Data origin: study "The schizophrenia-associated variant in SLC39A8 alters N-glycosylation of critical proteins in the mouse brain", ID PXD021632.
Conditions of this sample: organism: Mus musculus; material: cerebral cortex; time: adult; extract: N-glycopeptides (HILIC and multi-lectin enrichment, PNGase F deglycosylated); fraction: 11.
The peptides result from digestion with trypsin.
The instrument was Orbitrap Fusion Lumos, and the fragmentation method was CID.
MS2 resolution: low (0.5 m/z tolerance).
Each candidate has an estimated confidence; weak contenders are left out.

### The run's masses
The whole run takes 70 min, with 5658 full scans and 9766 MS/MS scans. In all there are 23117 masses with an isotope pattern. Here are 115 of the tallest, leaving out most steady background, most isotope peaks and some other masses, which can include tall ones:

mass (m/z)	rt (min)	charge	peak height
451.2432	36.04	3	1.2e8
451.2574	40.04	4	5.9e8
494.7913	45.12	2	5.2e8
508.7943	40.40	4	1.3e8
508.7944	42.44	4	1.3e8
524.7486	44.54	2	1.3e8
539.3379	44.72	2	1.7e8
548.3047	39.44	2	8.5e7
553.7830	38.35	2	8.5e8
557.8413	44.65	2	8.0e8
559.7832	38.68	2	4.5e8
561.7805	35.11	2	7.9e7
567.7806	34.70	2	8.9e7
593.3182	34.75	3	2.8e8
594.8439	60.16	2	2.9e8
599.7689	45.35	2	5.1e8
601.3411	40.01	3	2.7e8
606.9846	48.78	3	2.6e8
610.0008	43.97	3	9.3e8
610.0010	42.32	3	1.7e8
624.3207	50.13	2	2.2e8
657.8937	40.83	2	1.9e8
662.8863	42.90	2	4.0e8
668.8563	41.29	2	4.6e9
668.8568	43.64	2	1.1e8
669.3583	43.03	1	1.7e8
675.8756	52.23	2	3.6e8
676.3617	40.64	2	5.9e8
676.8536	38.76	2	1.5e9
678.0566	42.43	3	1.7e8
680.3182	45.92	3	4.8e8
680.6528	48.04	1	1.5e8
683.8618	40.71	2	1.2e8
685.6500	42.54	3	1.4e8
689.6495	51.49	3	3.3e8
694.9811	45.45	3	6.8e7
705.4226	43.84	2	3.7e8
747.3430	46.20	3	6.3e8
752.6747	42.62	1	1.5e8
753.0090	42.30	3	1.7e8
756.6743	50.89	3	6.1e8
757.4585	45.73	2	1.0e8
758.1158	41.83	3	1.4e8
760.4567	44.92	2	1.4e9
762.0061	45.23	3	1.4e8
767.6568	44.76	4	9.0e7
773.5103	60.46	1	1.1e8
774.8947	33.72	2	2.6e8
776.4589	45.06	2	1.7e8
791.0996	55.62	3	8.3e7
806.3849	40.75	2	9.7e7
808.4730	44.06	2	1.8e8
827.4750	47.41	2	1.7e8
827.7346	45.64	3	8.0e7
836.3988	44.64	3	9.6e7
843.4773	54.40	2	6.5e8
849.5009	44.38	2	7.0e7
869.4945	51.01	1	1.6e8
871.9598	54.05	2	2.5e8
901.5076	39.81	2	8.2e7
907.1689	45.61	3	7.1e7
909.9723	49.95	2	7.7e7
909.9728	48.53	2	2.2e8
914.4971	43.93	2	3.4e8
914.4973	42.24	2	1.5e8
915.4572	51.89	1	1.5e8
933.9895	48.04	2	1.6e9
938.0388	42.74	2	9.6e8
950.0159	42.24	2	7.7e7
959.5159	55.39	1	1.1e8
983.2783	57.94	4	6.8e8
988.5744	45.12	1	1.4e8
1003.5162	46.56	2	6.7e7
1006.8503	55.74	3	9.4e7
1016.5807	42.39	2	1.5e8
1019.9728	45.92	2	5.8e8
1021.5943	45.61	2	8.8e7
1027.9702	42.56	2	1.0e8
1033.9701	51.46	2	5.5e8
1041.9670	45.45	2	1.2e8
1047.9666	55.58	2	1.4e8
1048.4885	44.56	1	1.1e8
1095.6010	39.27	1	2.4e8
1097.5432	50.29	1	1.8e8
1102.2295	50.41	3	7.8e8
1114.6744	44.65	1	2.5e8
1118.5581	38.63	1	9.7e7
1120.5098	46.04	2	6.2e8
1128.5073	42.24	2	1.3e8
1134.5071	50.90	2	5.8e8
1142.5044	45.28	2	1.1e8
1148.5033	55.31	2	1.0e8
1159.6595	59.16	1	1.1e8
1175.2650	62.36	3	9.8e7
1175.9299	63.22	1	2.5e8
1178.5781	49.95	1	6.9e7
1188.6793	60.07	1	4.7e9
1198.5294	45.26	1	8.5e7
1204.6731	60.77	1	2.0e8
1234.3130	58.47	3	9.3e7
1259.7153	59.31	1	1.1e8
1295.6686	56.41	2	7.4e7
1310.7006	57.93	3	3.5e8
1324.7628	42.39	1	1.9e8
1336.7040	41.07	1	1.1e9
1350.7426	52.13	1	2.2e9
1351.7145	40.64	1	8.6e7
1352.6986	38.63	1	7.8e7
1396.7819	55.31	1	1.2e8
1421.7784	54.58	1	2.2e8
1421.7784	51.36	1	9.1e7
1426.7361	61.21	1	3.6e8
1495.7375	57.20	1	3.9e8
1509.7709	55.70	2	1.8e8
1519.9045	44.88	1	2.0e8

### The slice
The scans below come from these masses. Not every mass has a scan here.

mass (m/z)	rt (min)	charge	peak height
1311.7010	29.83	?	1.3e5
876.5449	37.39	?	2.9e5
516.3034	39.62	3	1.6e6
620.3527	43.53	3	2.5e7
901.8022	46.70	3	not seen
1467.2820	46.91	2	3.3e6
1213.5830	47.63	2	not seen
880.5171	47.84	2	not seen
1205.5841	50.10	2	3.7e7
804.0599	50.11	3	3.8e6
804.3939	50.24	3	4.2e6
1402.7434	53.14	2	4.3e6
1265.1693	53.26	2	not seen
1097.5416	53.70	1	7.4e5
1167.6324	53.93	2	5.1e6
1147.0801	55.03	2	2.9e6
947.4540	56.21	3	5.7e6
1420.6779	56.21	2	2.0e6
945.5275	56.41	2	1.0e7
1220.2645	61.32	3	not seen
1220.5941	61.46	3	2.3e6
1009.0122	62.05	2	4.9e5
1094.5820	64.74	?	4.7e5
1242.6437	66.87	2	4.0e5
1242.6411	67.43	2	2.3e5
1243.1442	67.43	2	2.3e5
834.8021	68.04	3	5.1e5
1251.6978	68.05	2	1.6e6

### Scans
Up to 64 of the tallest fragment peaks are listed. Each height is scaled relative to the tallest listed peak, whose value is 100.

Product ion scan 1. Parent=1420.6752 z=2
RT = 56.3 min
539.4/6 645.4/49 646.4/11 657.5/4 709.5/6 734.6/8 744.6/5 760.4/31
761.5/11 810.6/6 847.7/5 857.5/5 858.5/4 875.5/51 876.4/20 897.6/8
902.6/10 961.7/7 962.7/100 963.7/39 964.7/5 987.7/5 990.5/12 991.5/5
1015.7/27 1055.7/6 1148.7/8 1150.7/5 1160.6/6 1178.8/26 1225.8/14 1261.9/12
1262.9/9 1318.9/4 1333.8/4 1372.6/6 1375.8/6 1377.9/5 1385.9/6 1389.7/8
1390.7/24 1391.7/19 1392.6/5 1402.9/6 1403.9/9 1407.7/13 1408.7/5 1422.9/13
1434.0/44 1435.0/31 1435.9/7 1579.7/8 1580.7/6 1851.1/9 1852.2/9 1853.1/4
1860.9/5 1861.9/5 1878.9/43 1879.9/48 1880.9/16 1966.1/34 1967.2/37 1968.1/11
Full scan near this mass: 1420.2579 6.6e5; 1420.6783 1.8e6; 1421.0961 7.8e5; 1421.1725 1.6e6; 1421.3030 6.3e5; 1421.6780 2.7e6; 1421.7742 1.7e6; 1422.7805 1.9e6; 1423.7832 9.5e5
Ions assigned: y5+ at 645.4, y5+ 13C at 646.4, b2+ at 734.6, y6+ at 760.4, y6+ 13C at 761.5, b3+ at 847.7, y7-H2O+ at 857.5, y7+ at 875.5, y7+ 13C at 876.4, b4+ at 962.7, b4+ 13C at 963.7, y8+ at 990.5, y8+ 13C at 991.5, b5+ at 1148.7, y10+ at 1160.6, b6+ at 1261.9, b6+ 13C at 1262.9, b7+ at 1318.9, b19++ at 1333.8, y12-H2O+ at 1389.7, y12-NH3+ at 1390.7, y12-NH3+ 13C at 1391.7, y12+ at 1407.7, y12+ 13C at 1408.7, b8+ at 1434.0, b8+ 13C at 1435.0, y14+ at 1579.7, y14+ 13C at 1580.7, b12+ at 1851.1, b12+ 13C at 1852.2, y16-H2O+ at 1860.9, y16+ at 1878.9, y16+ 13C at 1879.9, b13+ at 1966.1, b13+ 13C at 1967.2
Candidates, best first:
* [+229.1629]-FK[+229.1629]LDWLGN[+0.9840]C[+57.0215]SGLN[+0.9840]DDSYGYR | 0.99

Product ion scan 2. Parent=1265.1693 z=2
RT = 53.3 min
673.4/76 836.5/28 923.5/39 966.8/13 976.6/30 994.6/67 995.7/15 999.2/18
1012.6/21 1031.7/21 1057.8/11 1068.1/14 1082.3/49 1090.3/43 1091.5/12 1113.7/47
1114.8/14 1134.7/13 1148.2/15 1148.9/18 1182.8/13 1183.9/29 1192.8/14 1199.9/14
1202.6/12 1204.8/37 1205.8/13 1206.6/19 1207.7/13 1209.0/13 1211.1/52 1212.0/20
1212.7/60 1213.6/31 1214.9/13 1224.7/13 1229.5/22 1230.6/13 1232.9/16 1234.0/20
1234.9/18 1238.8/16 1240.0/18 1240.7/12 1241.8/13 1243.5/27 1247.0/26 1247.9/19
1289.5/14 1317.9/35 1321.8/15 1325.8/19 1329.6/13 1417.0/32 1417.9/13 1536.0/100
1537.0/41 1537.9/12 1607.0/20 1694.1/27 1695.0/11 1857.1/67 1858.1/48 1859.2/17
Ions assigned: b5+ at 673.4, b6+ at 836.5, b7+ at 923.5, b8-H2O+ at 976.6, b8+ at 994.6, b8+ 13C at 995.7, y9+ at 1012.6, y10+ at 1113.7, y10+ 13C at 1114.8, b10+ at 1204.8, b10+ 13C at 1205.8, y11+ at 1212.7, y11+ 13C at 1213.6, b11+ at 1317.9, y12+ at 1325.8, b12+ at 1417.0, b12+ 13C at 1417.9, y14+ at 1536.0, y14+ 13C at 1537.0, y15+ at 1607.0, y16+ at 1694.1, y16+ 13C at 1695.0, y17+ at 1857.1, y17+ 13C at 1858.1
Candidates, best first:
* [+229.1629]-ALSGN[+0.9840]YSAPLIVTSSSNSVYLR | 0.85

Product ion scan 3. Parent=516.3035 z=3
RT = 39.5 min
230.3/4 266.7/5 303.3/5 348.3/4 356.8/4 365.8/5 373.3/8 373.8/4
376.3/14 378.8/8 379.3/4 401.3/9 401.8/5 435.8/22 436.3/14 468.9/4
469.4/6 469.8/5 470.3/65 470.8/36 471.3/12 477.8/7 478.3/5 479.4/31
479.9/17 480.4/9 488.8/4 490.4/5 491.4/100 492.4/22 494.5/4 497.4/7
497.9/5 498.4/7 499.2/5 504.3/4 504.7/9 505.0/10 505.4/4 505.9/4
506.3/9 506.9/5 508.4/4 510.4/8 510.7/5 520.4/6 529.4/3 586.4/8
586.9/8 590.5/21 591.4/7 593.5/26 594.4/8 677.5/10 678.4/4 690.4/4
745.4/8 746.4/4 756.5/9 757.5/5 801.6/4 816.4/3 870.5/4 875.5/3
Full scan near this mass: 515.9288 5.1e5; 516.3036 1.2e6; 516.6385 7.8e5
Ions assigned: y1+ at 376.3, b4++ at 378.8, b5++ at 435.8, b6-H2O++ at 470.3, y6++ at 477.8, b6++ at 479.4, y2+ at 491.4, y2+ 13C at 492.4, b8++ at 586.4, y3+ at 590.5, y3+ 13C at 591.4, b3+ at 593.5, b3+ 13C at 594.4, y4+ at 677.5, y4+ 13C at 678.4, b4+ at 756.5, b4+ 13C at 757.5, b5+ at 870.5
Candidates, best first:
* [+229.1629]-HIIYNSVDK[+229.1629] | 0.99

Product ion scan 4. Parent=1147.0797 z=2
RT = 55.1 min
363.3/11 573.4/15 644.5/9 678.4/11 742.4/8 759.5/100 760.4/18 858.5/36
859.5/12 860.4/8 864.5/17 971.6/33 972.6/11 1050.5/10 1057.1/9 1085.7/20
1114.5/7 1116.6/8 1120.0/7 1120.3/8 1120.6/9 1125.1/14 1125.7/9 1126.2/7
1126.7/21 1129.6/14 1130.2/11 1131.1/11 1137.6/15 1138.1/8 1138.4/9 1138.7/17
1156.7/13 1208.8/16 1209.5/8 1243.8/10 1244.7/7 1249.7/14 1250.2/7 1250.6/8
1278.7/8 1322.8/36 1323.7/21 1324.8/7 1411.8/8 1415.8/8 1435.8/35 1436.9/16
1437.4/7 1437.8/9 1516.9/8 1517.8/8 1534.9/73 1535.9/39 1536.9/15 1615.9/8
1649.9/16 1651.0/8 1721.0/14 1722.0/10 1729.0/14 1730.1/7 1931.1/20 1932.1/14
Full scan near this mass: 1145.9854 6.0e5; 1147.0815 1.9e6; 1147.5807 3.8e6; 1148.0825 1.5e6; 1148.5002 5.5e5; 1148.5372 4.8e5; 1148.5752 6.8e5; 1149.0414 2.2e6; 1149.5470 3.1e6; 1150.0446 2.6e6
Ions assigned: y3+ at 363.3, b3+ at 573.4, b4+ at 644.5, y6+ at 678.4, b5-NH3+ at 742.4, b5+ at 759.5, b6+ at 858.5, b6+ 13C at 859.5, y8+ at 864.5, b7+ at 971.6, b7+ 13C at 972.6, y9+ at 1050.5, b8+ at 1085.7, y10-NH3+ at 1120.6, y10+ at 1137.6, precursor-H2O++ at 1138.4, b9+ at 1156.7, y11+ at 1208.8, b10+ at 1243.8, b10+ 13C at 1244.7, y12+ at 1322.8, y12+ 13C at 1323.7, b11-H2O+ at 1411.8, y13+ at 1435.8, y13+ 13C at 1436.9, y14+ at 1534.9, y14+ 13C at 1535.9, b13+ at 1615.9, y15+ at 1649.9, y15+ 13C at 1651.0, y16+ at 1721.0, y16+ 13C at 1722.0, b14+ at 1729.0, b14+ 13C at 1730.1, b16+ at 1931.1
Candidates, best first:
* [+229.1629]-NTQADVINASWSVLSN[+0.9840]STR | 0.98

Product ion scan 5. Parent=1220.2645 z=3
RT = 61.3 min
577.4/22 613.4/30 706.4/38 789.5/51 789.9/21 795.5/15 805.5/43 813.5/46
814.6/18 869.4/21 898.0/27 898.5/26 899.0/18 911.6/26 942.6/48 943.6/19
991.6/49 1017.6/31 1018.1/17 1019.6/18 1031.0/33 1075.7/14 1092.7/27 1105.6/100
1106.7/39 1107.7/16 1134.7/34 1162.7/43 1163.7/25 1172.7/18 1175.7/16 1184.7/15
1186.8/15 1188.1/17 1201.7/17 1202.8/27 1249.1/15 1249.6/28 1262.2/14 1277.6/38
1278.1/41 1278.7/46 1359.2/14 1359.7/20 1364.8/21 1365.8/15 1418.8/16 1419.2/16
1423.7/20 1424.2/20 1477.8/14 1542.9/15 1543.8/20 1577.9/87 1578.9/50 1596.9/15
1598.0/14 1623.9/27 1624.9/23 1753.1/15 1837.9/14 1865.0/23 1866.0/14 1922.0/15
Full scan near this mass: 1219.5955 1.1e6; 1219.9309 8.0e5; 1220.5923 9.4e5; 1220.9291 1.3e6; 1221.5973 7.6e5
Ions assigned: y4+ at 577.4, b4+ at 613.4, y5+ at 706.4, y12++ at 789.5, b6-H2O+ at 795.5, y6+ at 805.5, b6+ at 813.5, b6+ 13C at 814.6, y13++ at 869.4, y14++ at 898.0, b7+ at 942.6, b7+ 13C at 943.6, y7+ at 991.6, y8+ at 1092.7, b8+ at 1105.6, b8+ 13C at 1106.7, a9+ at 1134.7, b9+ at 1162.7, b9+ 13C at 1163.7, y20++ at 1249.1, y21++ at 1277.6, y9+ at 1278.7, y22++ at 1359.2, b23-H2O++ at 1418.8, y23++ at 1423.7, y12+ at 1577.9, y12+ 13C at 1578.9, b15+ at 1865.0, b15+ 13C at 1866.0, b16+ at 1922.0
Candidates, best first:
* [+229.1629]-NVAVTVEYGPSFEELGC[+57.0215]PSN[+0.9840]WTWVEGSGK[+229.1629] | 0.95

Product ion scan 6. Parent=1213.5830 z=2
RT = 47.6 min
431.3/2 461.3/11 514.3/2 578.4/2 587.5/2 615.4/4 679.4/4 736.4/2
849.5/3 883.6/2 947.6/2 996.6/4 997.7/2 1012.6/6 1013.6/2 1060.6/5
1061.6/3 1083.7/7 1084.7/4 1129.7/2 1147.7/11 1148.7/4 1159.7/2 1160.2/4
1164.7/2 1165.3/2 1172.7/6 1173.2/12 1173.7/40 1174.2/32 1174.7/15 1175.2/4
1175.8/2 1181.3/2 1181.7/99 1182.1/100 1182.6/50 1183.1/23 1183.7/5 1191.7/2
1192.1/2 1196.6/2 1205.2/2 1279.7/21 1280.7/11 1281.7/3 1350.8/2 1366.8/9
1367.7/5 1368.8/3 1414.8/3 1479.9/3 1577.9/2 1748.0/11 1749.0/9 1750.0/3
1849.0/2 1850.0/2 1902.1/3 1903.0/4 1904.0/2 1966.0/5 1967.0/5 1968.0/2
Ions assigned: b2+ at 431.3, y4+ at 461.3, b3+ at 578.4, b4+ at 679.4, y6+ at 736.4, y7+ at 849.5, b7+ at 947.6, y8+ at 1012.6, y8+ 13C at 1013.6, b8+ at 1060.6, b8+ 13C at 1061.6, b9-H2O+ at 1129.7, b9+ at 1147.7, b9+ 13C at 1148.7, y10-H2O+ at 1164.7, y10+ at 1182.6, y11+ at 1279.7, y11+ 13C at 1280.7, y12+ at 1366.8, y12+ 13C at 1367.7, b12+ at 1414.8, y13+ at 1479.9, b13+ at 1577.9, y16+ at 1748.0, y16+ 13C at 1749.0, y17+ at 1849.0, y17+ 13C at 1850.0, b16+ at 1966.0, b16+ 13C at 1967.0
Candidates, best first:
* [+229.1629]-NSM[+15.9949]TPGNLSPGIYLC[+57.0215]N[+0.9840]ATNR | 0.95

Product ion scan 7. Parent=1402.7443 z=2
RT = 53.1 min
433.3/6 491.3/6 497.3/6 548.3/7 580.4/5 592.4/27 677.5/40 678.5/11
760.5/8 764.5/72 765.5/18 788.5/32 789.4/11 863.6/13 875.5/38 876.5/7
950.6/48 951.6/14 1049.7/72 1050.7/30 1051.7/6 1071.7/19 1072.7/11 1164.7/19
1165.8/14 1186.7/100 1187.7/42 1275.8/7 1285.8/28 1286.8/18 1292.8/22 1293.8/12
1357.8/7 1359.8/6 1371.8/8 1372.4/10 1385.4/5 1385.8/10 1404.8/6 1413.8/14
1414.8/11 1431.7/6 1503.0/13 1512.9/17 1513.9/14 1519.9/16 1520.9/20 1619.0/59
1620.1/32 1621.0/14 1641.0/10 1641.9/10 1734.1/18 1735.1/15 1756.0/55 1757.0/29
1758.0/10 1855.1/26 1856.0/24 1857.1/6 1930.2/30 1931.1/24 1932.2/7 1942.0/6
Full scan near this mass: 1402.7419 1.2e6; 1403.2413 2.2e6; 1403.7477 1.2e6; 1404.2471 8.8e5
Ions assigned: y2+ at 433.3, b2+ at 491.3, y3+ at 580.4, b3+ at 592.4, y4+ at 677.5, y4+ 13C at 678.5, y5+ at 764.5, y5+ 13C at 765.5, b5+ at 788.5, b5+ 13C at 789.4, y6+ at 863.6, b6+ at 875.5, b6+ 13C at 876.5, y7+ at 950.6, y7+ 13C at 951.6, y8+ at 1049.7, y8+ 13C at 1050.7, b8+ at 1071.7, b8+ 13C at 1072.7, y9+ at 1164.7, y9+ 13C at 1165.8, b9+ at 1186.7, b9+ 13C at 1187.7, y10-NH3+ at 1275.8, b10+ at 1285.8, b10+ 13C at 1286.8, y10+ at 1292.8, y10+ 13C at 1293.8, b11+ at 1413.8, b11+ 13C at 1414.8, b12+ at 1512.9, b12+ 13C at 1513.9, y12+ at 1519.9, y13+ at 1619.0, y13+ 13C at 1620.1, b13+ at 1641.0, b13+ 13C at 1641.9, y14+ at 1734.1, y14+ 13C at 1735.1, b14+ at 1756.0, b14+ 13C at 1757.0, b15+ at 1855.1, b15+ 13C at 1856.0, y16+ at 1930.2, y16+ 13C at 1931.1, b16+ at 1942.0
Candidates, best first:
* [+229.1629]-C[+57.0215]TTPVSPVDVQVQN[+0.9840]VSVSPFGK[+229.1629] | 0.98

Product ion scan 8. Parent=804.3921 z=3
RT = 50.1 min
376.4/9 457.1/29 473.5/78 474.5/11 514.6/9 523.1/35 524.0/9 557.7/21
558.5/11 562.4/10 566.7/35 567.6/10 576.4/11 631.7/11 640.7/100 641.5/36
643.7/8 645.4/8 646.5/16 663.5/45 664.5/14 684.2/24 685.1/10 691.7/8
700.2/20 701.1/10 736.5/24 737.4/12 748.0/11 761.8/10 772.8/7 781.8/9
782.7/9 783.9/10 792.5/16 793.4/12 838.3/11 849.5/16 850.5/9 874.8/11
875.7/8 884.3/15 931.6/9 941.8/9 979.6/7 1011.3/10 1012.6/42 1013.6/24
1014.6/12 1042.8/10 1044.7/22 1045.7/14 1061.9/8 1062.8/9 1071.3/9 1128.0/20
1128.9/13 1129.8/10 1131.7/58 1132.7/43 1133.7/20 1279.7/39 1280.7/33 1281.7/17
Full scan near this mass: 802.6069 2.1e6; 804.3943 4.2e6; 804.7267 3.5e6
Ions assigned: b3+ at 562.4, y5+ at 576.4, y11++ at 640.7, b4-H2O+ at 645.4, b4+ at 663.5, b4+ 13C at 664.5, y12++ at 684.2, b12-H2O++ at 691.7, y6+ at 736.5, y6+ 13C at 737.4, b13-H2O++ at 772.8, y7+ at 849.5, y7+ 13C at 850.5, y8+ at 1012.6, y8+ 13C at 1013.6, y11+ at 1279.7, y11+ 13C at 1280.7
Candidates, best first:
* [+229.1629]-NSMTPGN[+0.9840]LSPGIYLC[+57.0215]N[+0.9840]ATNR | 0.30
* [+229.1629]-NSMTPGNLSPGIYLC[+57.0215]N[+0.9840]ATNR selected as M+1 | 0.25
* [+229.1629]-NSMTPGN[+0.9840]LSPGIYLC[+57.0215]NATN[+0.9840]R | 0.20

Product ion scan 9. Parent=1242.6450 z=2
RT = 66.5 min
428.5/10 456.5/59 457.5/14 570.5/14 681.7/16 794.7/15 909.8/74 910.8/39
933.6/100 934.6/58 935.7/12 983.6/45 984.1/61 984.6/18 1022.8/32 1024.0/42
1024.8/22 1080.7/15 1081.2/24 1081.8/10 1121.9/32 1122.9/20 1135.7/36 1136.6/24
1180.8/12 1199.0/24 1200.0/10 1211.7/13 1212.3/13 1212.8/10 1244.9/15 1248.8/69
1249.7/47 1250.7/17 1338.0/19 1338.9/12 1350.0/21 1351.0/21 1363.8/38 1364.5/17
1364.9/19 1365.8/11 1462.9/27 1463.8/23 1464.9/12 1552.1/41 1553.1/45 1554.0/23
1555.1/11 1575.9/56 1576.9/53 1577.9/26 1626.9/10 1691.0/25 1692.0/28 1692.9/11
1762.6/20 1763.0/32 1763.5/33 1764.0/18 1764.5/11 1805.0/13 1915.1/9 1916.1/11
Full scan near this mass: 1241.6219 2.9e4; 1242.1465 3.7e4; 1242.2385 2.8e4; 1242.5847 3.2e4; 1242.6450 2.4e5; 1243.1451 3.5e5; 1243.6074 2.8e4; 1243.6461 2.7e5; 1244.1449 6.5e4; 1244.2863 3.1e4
Ions assigned: a2+ at 428.5, b2+ at 456.5, b2+ 13C at 457.5, y4+ at 570.5, b4+ at 681.7, b5+ at 794.7, b6+ at 909.8, b6+ 13C at 910.8, y7+ at 933.6, y7+ 13C at 934.6, b7+ at 1022.8, b8+ at 1121.9, b8+ 13C at 1122.9, y9+ at 1135.7, y9+ 13C at 1136.6, y10+ at 1248.8, y10+ 13C at 1249.7, b10+ at 1350.0, b10+ 13C at 1351.0, y11+ at 1363.8, y12+ at 1462.9, y12+ 13C at 1463.8, b12+ at 1552.1, b12+ 13C at 1553.1, y13+ at 1575.9, y13+ 13C at 1576.9, y14+ at 1691.0, y14+ 13C at 1692.0, y16-NH3+ or b15+ at 1915.1
Candidates, best first:
* [+229.1629]-LLPQIDIVN[+0.9840]ISDSFEMTYR | 0.95

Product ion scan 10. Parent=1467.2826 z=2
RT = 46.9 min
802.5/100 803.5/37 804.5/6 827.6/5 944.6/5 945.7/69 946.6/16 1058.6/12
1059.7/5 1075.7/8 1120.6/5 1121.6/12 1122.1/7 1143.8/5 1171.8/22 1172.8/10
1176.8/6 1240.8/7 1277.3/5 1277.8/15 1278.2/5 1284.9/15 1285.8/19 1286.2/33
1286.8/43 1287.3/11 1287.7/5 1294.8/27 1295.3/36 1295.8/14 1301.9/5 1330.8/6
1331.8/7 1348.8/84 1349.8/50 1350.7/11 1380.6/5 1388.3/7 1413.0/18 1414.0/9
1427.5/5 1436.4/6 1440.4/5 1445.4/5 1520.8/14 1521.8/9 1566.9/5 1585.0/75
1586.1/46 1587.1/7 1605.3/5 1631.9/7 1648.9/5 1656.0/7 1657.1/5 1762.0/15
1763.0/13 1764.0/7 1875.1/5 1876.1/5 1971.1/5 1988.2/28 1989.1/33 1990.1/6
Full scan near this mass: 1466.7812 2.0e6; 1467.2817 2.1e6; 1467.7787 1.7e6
Ions assigned: y7+ at 802.5, y7+ 13C at 803.5, b4+ at 945.7, b4+ 13C at 946.6, b5+ or y10-NH3+ at 1058.6, y10+ at 1075.7, a6+ at 1143.8, b6+ at 1171.8, b6+ 13C at 1172.8, y11+ at 1176.8, y12+ at 1277.8, b7+ at 1284.9, y22-H2O++ at 1285.8, y22++ at 1294.8, y13-H2O+ at 1330.8, y13-NH3+ at 1331.8, y13+ at 1348.8, y13+ 13C at 1349.8, b8+ at 1413.0, b8+ 13C at 1414.0, y15+ at 1520.8, y15+ 13C at 1521.8, b10-H2O+ at 1566.9, b10+ at 1585.0, b10+ 13C at 1586.1, y16-NH3+ at 1631.9, y16+ at 1648.9, b11+ at 1656.0, b11+ 13C at 1657.1, y17+ at 1762.0, y17+ 13C at 1763.0, y18+ at 1875.1, y18+ 13C at 1876.1, y19-NH3+ at 1971.1, y19+ at 1988.2, y19+ 13C at 1989.1
Candidates, best first:
* [+229.1629]-DQK[+229.1629]DLILQGDATTGTDGNLELTR selected as M+1 | 0.99

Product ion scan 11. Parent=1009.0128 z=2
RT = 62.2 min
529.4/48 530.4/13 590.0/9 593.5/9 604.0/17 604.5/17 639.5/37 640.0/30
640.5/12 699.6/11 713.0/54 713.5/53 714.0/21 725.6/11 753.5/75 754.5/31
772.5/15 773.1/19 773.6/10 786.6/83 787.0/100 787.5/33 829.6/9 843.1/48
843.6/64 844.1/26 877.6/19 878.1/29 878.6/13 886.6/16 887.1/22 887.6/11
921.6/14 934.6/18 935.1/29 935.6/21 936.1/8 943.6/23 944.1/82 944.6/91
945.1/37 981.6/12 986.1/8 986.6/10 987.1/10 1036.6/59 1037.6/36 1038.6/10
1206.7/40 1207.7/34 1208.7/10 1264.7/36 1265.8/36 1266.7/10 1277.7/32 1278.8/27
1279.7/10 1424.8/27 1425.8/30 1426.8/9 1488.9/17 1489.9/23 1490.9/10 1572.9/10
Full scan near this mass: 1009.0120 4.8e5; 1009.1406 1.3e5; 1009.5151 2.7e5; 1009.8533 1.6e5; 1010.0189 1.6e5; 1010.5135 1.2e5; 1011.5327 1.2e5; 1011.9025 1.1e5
Ions assigned: b3+ at 529.4, b3+ 13C at 530.4, y5+ at 593.5, b10++ at 604.0, b11++ at 639.5, b12++ at 713.0, a5+ at 725.6, b5+ at 753.5, b5+ 13C at 754.5, b13++ at 786.6, b14++ at 843.1, b15++ at 886.6, b7+ at 921.6, b16++ at 943.6, y9+ at 981.6, b8+ at 1036.6, b8+ 13C at 1037.6, b10+ at 1206.7, b10+ 13C at 1207.7, y12+ at 1264.7, y12+ 13C at 1265.8, b11+ at 1277.7, b11+ 13C at 1278.8, b12+ at 1424.8, b12+ 13C at 1425.8, y14+ at 1488.9
Candidates, best first:
* [+229.1629]-SPDSHPADGIAFFISNI | 0.99

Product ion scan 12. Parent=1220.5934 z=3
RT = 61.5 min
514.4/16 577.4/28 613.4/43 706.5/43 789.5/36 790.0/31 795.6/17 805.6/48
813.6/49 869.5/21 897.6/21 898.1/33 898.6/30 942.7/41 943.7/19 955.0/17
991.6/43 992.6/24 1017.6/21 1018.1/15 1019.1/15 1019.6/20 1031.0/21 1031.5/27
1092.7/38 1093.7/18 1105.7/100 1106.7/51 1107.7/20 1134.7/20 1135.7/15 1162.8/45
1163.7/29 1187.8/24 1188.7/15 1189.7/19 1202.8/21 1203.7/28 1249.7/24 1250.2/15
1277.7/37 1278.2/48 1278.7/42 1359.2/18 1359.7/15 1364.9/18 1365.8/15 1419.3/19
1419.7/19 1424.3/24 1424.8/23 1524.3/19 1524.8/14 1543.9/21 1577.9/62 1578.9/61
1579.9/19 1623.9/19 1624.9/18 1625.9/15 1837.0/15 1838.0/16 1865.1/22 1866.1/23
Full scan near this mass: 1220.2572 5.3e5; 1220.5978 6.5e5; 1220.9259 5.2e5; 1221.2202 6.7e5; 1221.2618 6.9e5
Ions assigned: b3+ at 514.4, y4+ at 577.4, b4+ at 613.4, y5+ at 706.5, y12++ at 789.5, b6-H2O+ at 795.6, y6+ at 805.6, b6+ at 813.6, y13++ at 869.5, y14++ at 898.1, b7+ at 942.7, b7+ 13C at 943.7, y7+ at 991.6, y7+ 13C at 992.6, y16++ at 1019.1, y8+ at 1092.7, y8+ 13C at 1093.7, b8+ at 1105.7, b8+ 13C at 1106.7, a9+ at 1134.7, b9+ at 1162.8, b9+ 13C at 1163.7, y21++ at 1277.7, y9+ at 1278.7, y22++ at 1359.2, y12+ at 1577.9, y12+ 13C at 1578.9, b15+ at 1865.1, b15+ 13C at 1866.1
Candidates, best first:
* [+229.1629]-NVAVTVEYGPSFEELGC[+57.0215]PSN[+0.9840]WTWVEGSGK[+229.1629] selected as M+1 | 0.80

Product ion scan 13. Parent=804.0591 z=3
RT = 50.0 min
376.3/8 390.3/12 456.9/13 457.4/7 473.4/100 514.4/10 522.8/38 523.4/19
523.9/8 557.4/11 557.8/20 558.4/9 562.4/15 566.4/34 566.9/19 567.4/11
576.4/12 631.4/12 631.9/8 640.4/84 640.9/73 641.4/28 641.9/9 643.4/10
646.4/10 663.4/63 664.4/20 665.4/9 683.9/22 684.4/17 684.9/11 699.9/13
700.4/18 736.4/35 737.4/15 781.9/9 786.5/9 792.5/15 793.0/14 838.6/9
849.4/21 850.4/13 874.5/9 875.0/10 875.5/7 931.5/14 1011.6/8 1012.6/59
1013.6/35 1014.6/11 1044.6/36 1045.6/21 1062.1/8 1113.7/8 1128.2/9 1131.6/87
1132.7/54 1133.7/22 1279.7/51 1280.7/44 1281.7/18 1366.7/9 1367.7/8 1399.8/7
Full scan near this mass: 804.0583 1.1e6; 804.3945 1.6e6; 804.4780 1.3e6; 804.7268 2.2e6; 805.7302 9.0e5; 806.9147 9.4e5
Relative to scan 6, the neutral mass is about 16.00 Da lighter. Recurring here: scan 6's y6+, y7+, y8+, y11+ and y12+. Shifted by that mass: scan 6's b3+ to 562.4, b4+ to 663.4, b7+ to 931.5, b8+ to 1044.6, b9+ to 1131.6.
Ions assigned: y3+ at 390.3, b8++ at 522.8, b3+ at 562.4, b9++ at 566.4, y5+ at 576.4, y11-H2O++ at 631.4, y11++ at 640.4, b11++ at 643.4, b4-NH3+ at 646.4, b4+ at 663.4, b4+ 13C at 664.4, y12++ at 683.9, b12++ at 699.9, y6+ at 736.4, y6+ 13C at 737.4, y7+ at 849.4, y7+ 13C at 850.4, y16++ at 874.5, b7+ at 931.5, y8+ at 1012.6, y8+ 13C at 1013.6, b8+ at 1044.6, b8+ 13C at 1045.6, b9-H2O+ at 1113.7, b9+ at 1131.6, b9+ 13C at 1132.7, y11+ at 1279.7, y11+ 13C at 1280.7, y12+ at 1366.7, y12+ 13C at 1367.7
Candidates, best first:
* [+229.1629]-NSMTPGNLSPGIYLC[+57.0215]N[+0.9840]ATNR | 0.70
* [+229.1629]-NSMTPGNLSPGIYLC[+57.0215]NATN[+0.9840]R | 0.25
The site of the modification is ambiguous.

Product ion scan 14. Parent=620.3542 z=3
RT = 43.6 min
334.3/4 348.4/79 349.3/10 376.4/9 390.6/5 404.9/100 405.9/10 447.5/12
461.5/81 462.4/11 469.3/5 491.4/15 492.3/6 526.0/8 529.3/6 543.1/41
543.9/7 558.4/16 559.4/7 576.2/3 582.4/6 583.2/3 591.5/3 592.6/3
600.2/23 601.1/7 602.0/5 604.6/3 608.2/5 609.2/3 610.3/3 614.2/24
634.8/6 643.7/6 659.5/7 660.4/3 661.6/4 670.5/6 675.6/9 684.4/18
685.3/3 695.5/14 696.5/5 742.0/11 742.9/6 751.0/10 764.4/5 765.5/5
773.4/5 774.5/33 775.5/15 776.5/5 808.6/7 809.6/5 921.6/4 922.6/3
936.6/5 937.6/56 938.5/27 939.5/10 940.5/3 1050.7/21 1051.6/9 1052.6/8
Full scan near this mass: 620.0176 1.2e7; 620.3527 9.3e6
Ions assigned: -
Candidates, best first: not identified

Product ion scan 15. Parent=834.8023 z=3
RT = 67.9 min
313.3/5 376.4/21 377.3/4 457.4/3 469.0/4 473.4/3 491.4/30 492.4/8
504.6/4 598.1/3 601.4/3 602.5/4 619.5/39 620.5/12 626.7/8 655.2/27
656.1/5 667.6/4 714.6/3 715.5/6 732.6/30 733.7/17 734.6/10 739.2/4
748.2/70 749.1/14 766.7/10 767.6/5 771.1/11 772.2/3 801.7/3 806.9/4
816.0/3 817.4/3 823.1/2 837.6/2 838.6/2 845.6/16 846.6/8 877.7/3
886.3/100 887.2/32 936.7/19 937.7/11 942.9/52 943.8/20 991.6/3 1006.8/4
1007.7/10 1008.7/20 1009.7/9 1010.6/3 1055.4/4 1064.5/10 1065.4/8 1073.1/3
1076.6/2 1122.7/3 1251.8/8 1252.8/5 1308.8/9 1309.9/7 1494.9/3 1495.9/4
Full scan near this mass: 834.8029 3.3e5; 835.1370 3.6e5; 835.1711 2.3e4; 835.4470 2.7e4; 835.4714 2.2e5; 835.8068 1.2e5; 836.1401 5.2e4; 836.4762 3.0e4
Ions assigned: y1+ at 376.4, y1+ 13C at 377.3, b2+ at 457.4, y2-H2O+ at 473.4, y2+ at 491.4, y2+ 13C at 492.4, y7++ at 598.1, y3-H2O+ at 601.4, y3-NH3+ at 602.5, y3+ at 619.5, y3+ 13C at 620.5, b10++ or y8++ at 626.7, b11++ at 655.2, b4+ at 667.6, y4-NH3+ at 715.5, y4+ at 732.6, y4+ 13C at 733.7, b12++ at 748.2, b5+ at 766.7, b5+ 13C at 767.6, b6+ at 837.6, y5+ at 845.6, y5+ 13C at 846.6, b14++ at 886.3, b7+ at 936.7, b7+ 13C at 937.7, b15++ at 942.9, y6-NH3+ at 991.6, b16++ at 1006.8, b8+ at 1007.7, y6+ at 1008.7, y6+ 13C at 1009.7, b17++ at 1064.5, b9+ at 1122.7, y8+ or b10+ at 1251.8, b11+ at 1308.8, b11+ 13C at 1309.9, b12+ at 1494.9, y10+ at 1495.9
Candidates, best first:
* [+229.1629]-VQPIVAVADEGWYILQN[+0.9840]K[+229.1629] | 0.98

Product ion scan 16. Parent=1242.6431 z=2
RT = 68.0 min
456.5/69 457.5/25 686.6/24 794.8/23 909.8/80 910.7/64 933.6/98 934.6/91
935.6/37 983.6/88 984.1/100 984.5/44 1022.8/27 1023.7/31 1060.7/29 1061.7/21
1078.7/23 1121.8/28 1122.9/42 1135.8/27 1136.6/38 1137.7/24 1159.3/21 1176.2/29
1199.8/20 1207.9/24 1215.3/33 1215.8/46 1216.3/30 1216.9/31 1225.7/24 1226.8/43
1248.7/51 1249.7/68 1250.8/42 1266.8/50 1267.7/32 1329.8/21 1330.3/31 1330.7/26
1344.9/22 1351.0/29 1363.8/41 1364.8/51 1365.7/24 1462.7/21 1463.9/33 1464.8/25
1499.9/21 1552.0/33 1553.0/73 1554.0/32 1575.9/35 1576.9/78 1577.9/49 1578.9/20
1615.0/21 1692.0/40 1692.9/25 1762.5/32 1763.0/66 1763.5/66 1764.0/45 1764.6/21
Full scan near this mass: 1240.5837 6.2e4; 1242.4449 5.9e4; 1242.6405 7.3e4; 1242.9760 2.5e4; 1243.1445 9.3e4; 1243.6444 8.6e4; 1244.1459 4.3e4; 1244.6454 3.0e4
Same precursor as scan 9, but 2 min later. The peaks in common include that scan's b8+, b12+, y7+, y9+, y10+, y11+, y12+ and y13+.
Ions assigned: b2+ at 456.5, b2+ 13C at 457.5, b5+ at 794.8, b6+ at 909.8, y7+ at 933.6, b7+ at 1022.8, b8+ at 1121.8, y9+ at 1135.8, y10+ at 1248.7, y11+ at 1363.8, y12+ at 1462.7, b12+ at 1552.0, y13+ at 1575.9
Candidates, best first:
* [+229.1629]-LLPQIDIVN[+0.9840]ISDSFEMTYR | 0.80

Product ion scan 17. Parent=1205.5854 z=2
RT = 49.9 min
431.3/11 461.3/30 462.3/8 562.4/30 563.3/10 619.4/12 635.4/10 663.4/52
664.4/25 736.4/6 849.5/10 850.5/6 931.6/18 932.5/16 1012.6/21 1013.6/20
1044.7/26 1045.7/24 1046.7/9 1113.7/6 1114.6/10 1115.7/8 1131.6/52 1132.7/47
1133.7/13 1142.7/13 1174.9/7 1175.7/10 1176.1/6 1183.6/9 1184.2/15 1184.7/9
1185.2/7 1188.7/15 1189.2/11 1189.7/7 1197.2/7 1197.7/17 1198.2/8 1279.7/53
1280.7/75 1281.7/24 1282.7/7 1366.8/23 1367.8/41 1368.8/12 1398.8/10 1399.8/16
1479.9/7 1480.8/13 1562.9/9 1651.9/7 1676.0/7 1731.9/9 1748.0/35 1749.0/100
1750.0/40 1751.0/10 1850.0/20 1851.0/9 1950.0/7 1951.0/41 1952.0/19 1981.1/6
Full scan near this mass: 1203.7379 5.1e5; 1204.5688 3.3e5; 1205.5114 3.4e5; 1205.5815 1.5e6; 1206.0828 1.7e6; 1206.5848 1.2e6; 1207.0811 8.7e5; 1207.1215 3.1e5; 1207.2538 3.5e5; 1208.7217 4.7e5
Relative to scan 6, the neutral mass is about 16.00 Da lighter. Recurring here: that scan's y4+, y6+, y7+, y8+, y11+, y12+, y13+ and y16+. Shifted by that mass: scan 6's b3+ to 562.4, b4+ to 663.4, b7+ to 931.6, b8+ to 1044.7, b9+ to 1131.6.
Ions assigned: b2+ at 431.3, y4+ at 461.3, y4+ 13C at 462.3, b3+ at 562.4, b3+ 13C at 563.3, a4+ at 635.4, b4+ at 663.4, b4+ 13C at 664.4, y6+ at 736.4, y7+ at 849.5, y7+ 13C at 850.5, b7+ at 931.6, y8+ at 1012.6, b8+ at 1044.7, b9-H2O+ at 1113.7, b9-NH3+ at 1114.6, b9-NH3+ 13C at 1115.7, b9+ at 1131.6, y11+ at 1279.7, y12+ at 1366.8, b12+ at 1398.8, y13+ at 1479.9, y16+ at 1748.0, b16+ at 1950.0
Candidates, best first:
* [+229.1629]-NSMTPGNLSPGIYLC[+57.0215]N[+0.9840]ATNR | 0.90
* [+229.1629]-NSMTPGNLSPGIYLC[+57.0215]NATN[+0.9840]R | 0.05
The site of the modification is ambiguous.

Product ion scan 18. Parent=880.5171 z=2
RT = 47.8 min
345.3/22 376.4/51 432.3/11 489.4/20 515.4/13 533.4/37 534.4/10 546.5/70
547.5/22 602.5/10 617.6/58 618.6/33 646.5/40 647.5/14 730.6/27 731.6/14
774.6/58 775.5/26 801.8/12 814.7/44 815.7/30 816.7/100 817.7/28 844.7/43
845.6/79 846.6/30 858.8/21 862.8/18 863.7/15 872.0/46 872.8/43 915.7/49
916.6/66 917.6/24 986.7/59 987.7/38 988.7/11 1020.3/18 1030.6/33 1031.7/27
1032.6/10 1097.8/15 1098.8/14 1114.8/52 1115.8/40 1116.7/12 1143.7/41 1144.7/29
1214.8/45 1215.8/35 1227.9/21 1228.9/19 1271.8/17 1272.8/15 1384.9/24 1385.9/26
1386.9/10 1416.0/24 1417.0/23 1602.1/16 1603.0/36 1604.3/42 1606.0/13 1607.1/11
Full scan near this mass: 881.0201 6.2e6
Ions assigned: b1+ at 345.3, y1+ at 376.4, b2+ at 432.3, y2+ at 489.4, b3-H2O+ at 515.4, b3+ at 533.4, b3+ 13C at 534.4, y3+ at 546.5, y3+ 13C at 547.5, y4+ at 617.6, b4+ at 646.5, b4+ 13C at 647.5, y5+ at 730.6, y5+ 13C at 731.6, b5+ at 774.6, b5+ 13C at 775.5, y6+ at 844.7, b6+ at 845.6, b6+ 13C at 846.6, precursor-H2O++ at 872.0, y7+ at 915.7, b7+ at 916.6, b7+ 13C at 917.6, y8+ at 986.7, y8+ 13C at 987.7, b8+ at 1030.6, b8+ 13C at 1031.7, y9-NH3+ at 1097.8, y9+ at 1114.8, y9+ 13C at 1115.8, b9+ at 1143.7, b9+ 13C at 1144.7, b10+ at 1214.8, b10+ 13C at 1215.8, y10+ at 1227.9, y10+ 13C at 1228.9, b11+ at 1271.8, b11+ 13C at 1272.8, b12+ at 1384.9, b12+ 13C at 1385.9, y12+ at 1416.0, y12+ 13C at 1417.0
Candidates, best first:
* [+229.1629]-N[+0.9840]STIQAANLAGLK[+229.1629] | 0.99

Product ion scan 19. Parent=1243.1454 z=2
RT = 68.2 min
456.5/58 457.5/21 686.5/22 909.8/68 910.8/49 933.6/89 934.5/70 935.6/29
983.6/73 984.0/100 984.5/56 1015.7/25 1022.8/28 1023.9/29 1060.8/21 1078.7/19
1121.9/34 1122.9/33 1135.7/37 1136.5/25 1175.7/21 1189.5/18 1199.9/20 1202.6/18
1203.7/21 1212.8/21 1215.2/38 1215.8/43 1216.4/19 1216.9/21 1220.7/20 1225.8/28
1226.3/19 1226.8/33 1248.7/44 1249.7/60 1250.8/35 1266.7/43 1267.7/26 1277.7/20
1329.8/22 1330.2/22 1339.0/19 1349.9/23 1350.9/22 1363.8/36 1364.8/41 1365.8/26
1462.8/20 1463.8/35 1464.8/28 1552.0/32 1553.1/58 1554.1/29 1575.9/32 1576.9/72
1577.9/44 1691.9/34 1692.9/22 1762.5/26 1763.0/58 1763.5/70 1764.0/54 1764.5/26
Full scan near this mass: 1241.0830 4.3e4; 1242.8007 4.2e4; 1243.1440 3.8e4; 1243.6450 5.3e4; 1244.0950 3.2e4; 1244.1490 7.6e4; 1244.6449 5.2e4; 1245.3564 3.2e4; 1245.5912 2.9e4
Ions assigned: b2+ at 456.5, b2+ 13C at 457.5, b6+ at 909.8, b6+ 13C at 910.8, y7+ at 933.6, b7+ at 1022.8, b8+ at 1121.9, y9+ at 1135.7, y9+ 13C at 1136.5, y10+ at 1248.7, b10+ at 1349.9, b10+ 13C at 1350.9, y11+ at 1363.8, y12+ at 1462.8, b12+ at 1552.0, y13+ at 1575.9
Candidates, best first:
* [+229.1629]-LLPQIDIVN[+0.9840]ISDSFEMTYR selected as M+1 | 0.45

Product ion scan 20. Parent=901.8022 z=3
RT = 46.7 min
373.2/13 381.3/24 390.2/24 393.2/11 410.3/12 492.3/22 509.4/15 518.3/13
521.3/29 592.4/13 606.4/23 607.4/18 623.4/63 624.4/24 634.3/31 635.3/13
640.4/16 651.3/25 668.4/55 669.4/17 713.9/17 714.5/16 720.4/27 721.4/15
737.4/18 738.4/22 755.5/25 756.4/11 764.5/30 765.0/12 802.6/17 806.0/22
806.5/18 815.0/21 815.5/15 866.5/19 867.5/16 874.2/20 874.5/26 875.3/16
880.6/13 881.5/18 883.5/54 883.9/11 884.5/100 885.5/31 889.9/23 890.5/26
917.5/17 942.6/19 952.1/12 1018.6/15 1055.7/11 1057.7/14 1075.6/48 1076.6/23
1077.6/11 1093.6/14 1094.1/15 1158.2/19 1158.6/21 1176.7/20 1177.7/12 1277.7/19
Ions assigned: y4+ at 518.3, b8++ at 592.4, b11++ at 713.9, b12++ at 764.5, y7+ at 802.6, b13++ at 815.0, y17++ at 881.5, y8+ at 917.5, b6+ or b16-H2O++ at 942.6, y9+ at 1018.6, b7+ at 1055.7, y10+ at 1075.6, y10+ 13C at 1076.6, b19++ at 1093.6, b20++ at 1158.2, y11+ at 1176.7, y11+ 13C at 1177.7, y12+ at 1277.7
Candidates, best first:
* DQK[+229.1629]DLILQGDATTGTDGNLELTR | 0.99

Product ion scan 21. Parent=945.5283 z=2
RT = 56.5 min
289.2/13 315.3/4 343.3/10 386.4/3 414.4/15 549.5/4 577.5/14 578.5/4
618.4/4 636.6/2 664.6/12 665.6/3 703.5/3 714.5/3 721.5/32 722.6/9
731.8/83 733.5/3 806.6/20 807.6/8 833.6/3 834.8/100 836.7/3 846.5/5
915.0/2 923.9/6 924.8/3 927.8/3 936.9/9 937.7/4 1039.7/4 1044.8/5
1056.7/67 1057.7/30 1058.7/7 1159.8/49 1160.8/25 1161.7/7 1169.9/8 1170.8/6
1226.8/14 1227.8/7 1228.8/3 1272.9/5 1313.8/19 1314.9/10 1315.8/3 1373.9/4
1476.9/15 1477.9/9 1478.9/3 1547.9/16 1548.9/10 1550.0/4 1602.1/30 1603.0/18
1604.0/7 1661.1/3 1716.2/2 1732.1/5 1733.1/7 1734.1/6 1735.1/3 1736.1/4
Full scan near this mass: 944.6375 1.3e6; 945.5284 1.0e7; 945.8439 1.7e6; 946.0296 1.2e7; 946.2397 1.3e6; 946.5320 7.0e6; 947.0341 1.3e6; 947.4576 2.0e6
Ions assigned: y2+ at 289.2, a1+ at 315.3, b1+ at 343.3, b2+ at 414.4, a3+ at 549.5, b3+ at 577.5, b3+ 13C at 578.5, y5+ at 618.4, a4+ at 636.6, b4+ at 664.6, b4+ 13C at 665.6, b5-H2O+ at 703.5, y6-NH3+ at 714.5, b5+ at 721.5, b5+ 13C at 722.6, y6+ at 731.8, a6+ at 806.6, b6+ at 834.8, y7+ at 846.5, precursor-H2O++ at 936.9, y9-NH3+ at 1039.7, b8+ at 1044.8, y9+ at 1056.7, y9+ 13C at 1057.7, b9+ at 1159.8, b9+ 13C at 1160.8, y10+ at 1169.9, y10+ 13C at 1170.8, y11+ at 1226.8, y11+ 13C at 1227.8, b10+ at 1272.9, y12+ at 1313.8, y12+ 13C at 1314.9, b11+ at 1373.9, y13+ at 1476.9, y13+ 13C at 1477.9, y14+ at 1547.9, y14+ 13C at 1548.9, b13+ at 1602.1, b13+ 13C at 1603.0, b14+ at 1716.2
Candidates, best first:
* [+229.1629]-LAYSGIPLN[+0.9840]LTLDNR | 0.99

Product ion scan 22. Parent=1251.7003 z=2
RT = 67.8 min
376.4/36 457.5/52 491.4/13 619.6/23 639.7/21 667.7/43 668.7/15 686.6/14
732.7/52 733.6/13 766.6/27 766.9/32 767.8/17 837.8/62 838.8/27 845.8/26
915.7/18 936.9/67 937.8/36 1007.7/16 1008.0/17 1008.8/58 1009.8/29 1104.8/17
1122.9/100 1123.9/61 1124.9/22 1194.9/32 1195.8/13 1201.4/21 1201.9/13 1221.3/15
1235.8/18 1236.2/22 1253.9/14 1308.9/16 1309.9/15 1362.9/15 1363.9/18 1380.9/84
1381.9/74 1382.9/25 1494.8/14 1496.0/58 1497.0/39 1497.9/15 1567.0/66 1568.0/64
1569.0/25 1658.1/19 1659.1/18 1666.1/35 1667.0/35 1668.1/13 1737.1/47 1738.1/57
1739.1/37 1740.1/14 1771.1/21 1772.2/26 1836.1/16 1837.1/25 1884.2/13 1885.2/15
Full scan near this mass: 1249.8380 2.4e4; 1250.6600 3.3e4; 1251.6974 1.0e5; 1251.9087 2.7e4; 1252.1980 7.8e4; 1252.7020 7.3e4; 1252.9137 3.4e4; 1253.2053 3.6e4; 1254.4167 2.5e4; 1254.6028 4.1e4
The same neutral mass as scan 15, at another charge and at about the same time. Shared peaks include that scan's b11+, y1+, y2+, y3+, y4+, y5+, y6+ and y10+.
Ions assigned: y1+ at 376.4, b2+ at 457.5, y2+ at 491.4, y3+ at 619.6, a4+ at 639.7, b4+ at 667.7, b4+ 13C at 668.7, y4+ at 732.7, y4+ 13C at 733.6, b5+ at 766.9, b5+ 13C at 767.8, b6+ at 837.8, b6+ 13C at 838.8, y5+ at 845.8, b7+ at 936.9, b7+ 13C at 937.8, b8+ at 1008.0, y6+ at 1008.8, y6+ 13C at 1009.8, b9+ at 1122.9, b9+ 13C at 1123.9, y7+ at 1194.9, y7+ 13C at 1195.8, b11+ at 1308.9, b11+ 13C at 1309.9, y9-H2O+ at 1362.9, y9-NH3+ at 1363.9, y9+ at 1380.9, y9+ 13C at 1381.9, y10+ at 1496.0, y10+ 13C at 1497.0, y11+ at 1567.0, y11+ 13C at 1568.0, b13+ at 1658.1, b13+ 13C at 1659.1, y12+ at 1666.1, y12+ 13C at 1667.0, y13+ at 1737.1, y13+ 13C at 1738.1, b14+ at 1771.1, b14+ 13C at 1772.2, y14+ at 1836.1, b15+ at 1884.2, b15+ 13C at 1885.2
Candidates, best first:
* [+229.1629]-VQPIVAVADEGWYILQN[+0.9840]K[+229.1629] | 0.95

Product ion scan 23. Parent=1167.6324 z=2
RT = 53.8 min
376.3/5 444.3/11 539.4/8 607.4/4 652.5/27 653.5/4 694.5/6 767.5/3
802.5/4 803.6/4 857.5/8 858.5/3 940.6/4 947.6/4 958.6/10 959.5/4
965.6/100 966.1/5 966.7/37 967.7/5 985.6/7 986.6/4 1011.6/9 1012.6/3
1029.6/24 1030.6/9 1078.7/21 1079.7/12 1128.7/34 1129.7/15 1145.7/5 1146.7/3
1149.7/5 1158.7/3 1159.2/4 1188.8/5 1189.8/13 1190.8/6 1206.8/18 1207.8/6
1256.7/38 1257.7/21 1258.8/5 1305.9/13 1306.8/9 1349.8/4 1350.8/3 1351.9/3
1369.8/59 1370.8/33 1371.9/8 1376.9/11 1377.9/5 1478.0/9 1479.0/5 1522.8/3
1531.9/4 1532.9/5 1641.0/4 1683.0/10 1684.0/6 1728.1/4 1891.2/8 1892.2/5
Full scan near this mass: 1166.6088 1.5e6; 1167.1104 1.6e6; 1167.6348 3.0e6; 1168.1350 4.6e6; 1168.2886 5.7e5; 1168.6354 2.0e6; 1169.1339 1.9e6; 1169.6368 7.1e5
Ions assigned: y1+ at 376.3, b2+ at 444.3, y2+ at 539.4, b3+ at 607.4, y3+ at 652.5, b4+ at 694.5, y4+ at 767.5, b5+ at 857.5, b5+ 13C at 858.5, b6-H2O+ at 940.6, y6-H2O+ at 947.6, b6+ at 958.6, b6+ 13C at 959.5, y6+ at 965.6, b7-H2O+ at 1011.6, b7+ at 1029.6, b7+ 13C at 1030.6, y7+ at 1078.7, y7+ 13C at 1079.7, b8+ at 1128.7, b8+ 13C at 1129.7, precursor-H2O++ at 1158.7, y8-H2O+ at 1188.8, y8-NH3+ at 1189.8, y8-NH3+ 13C at 1190.8, y8+ at 1206.8, y8+ 13C at 1207.8, b9+ at 1256.7, b9+ 13C at 1257.7, y9+ at 1305.9, y9+ 13C at 1306.8, b10-H2O+ at 1351.9, b10+ at 1369.8, b10+ 13C at 1370.8, y10+ at 1376.9, y10+ 13C at 1377.9, y11+ at 1478.0, y11+ 13C at 1479.0, y12+ at 1641.0, b13+ at 1683.0, b13+ 13C at 1684.0, y13+ at 1728.1, y14+ at 1891.2, y14+ 13C at 1892.2
Candidates, best first:
* [+229.1629]-VN[+0.9840]YSYTAVQIPTDIYK[+229.1629] | 0.98

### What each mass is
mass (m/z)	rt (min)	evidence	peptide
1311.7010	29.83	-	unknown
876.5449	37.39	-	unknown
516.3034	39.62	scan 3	[+229.1629]-HIIYNSVDK[+229.1629]
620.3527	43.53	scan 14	unknown
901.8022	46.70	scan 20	DQK[+229.1629]DLILQGDATTGTDGNLELTR
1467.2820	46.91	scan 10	[+229.1629]-DQK[+229.1629]DLILQGDATTGTDGNLELTR selected as M+1
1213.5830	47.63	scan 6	[+229.1629]-NSM[+15.9949]TPGNLSPGIYLC[+57.0215]N[+0.9840]ATNR
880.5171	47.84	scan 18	[+229.1629]-N[+0.9840]STIQAANLAGLK[+229.1629]
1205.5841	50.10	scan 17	[+229.1629]-NSMTPGNLSPGIYLC[+57.0215]N[+0.9840]ATNR (site uncertain)
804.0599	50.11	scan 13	[+229.1629]-NSMTPGNLSPGIYLC[+57.0215]N[+0.9840]ATNR (site uncertain)
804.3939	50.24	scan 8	[+229.1629]-NSMTPGN[+0.9840]LSPGIYLC[+57.0215]N[+0.9840]ATNR (only a guess)
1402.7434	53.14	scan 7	[+229.1629]-C[+57.0215]TTPVSPVDVQVQN[+0.9840]VSVSPFGK[+229.1629]
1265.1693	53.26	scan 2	[+229.1629]-ALSGN[+0.9840]YSAPLIVTSSSNSVYLR
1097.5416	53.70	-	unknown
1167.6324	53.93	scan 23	[+229.1629]-VN[+0.9840]YSYTAVQIPTDIYK[+229.1629]
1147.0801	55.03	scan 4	[+229.1629]-NTQADVINASWSVLSN[+0.9840]STR
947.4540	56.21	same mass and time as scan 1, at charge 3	[+229.1629]-FK[+229.1629]LDWLGN[+0.9840]C[+57.0215]SGLN[+0.9840]DDSYGYR
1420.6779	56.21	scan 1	[+229.1629]-FK[+229.1629]LDWLGN[+0.9840]C[+57.0215]SGLN[+0.9840]DDSYGYR
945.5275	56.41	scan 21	[+229.1629]-LAYSGIPLN[+0.9840]LTLDNR
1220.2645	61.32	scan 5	[+229.1629]-NVAVTVEYGPSFEELGC[+57.0215]PSN[+0.9840]WTWVEGSGK[+229.1629]
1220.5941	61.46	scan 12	[+229.1629]-NVAVTVEYGPSFEELGC[+57.0215]PSN[+0.9840]WTWVEGSGK[+229.1629] selected as M+1 (uncertain)
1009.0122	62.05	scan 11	[+229.1629]-SPDSHPADGIAFFISNI
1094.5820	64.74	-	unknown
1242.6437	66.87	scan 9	[+229.1629]-LLPQIDIVN[+0.9840]ISDSFEMTYR
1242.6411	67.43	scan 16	[+229.1629]-LLPQIDIVN[+0.9840]ISDSFEMTYR (uncertain)
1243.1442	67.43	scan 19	[+229.1629]-LLPQIDIVN[+0.9840]ISDSFEMTYR selected as M+1 (only a guess)
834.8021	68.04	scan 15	[+229.1629]-VQPIVAVADEGWYILQN[+0.9840]K[+229.1629]
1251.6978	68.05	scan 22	[+229.1629]-VQPIVAVADEGWYILQN[+0.9840]K[+229.1629]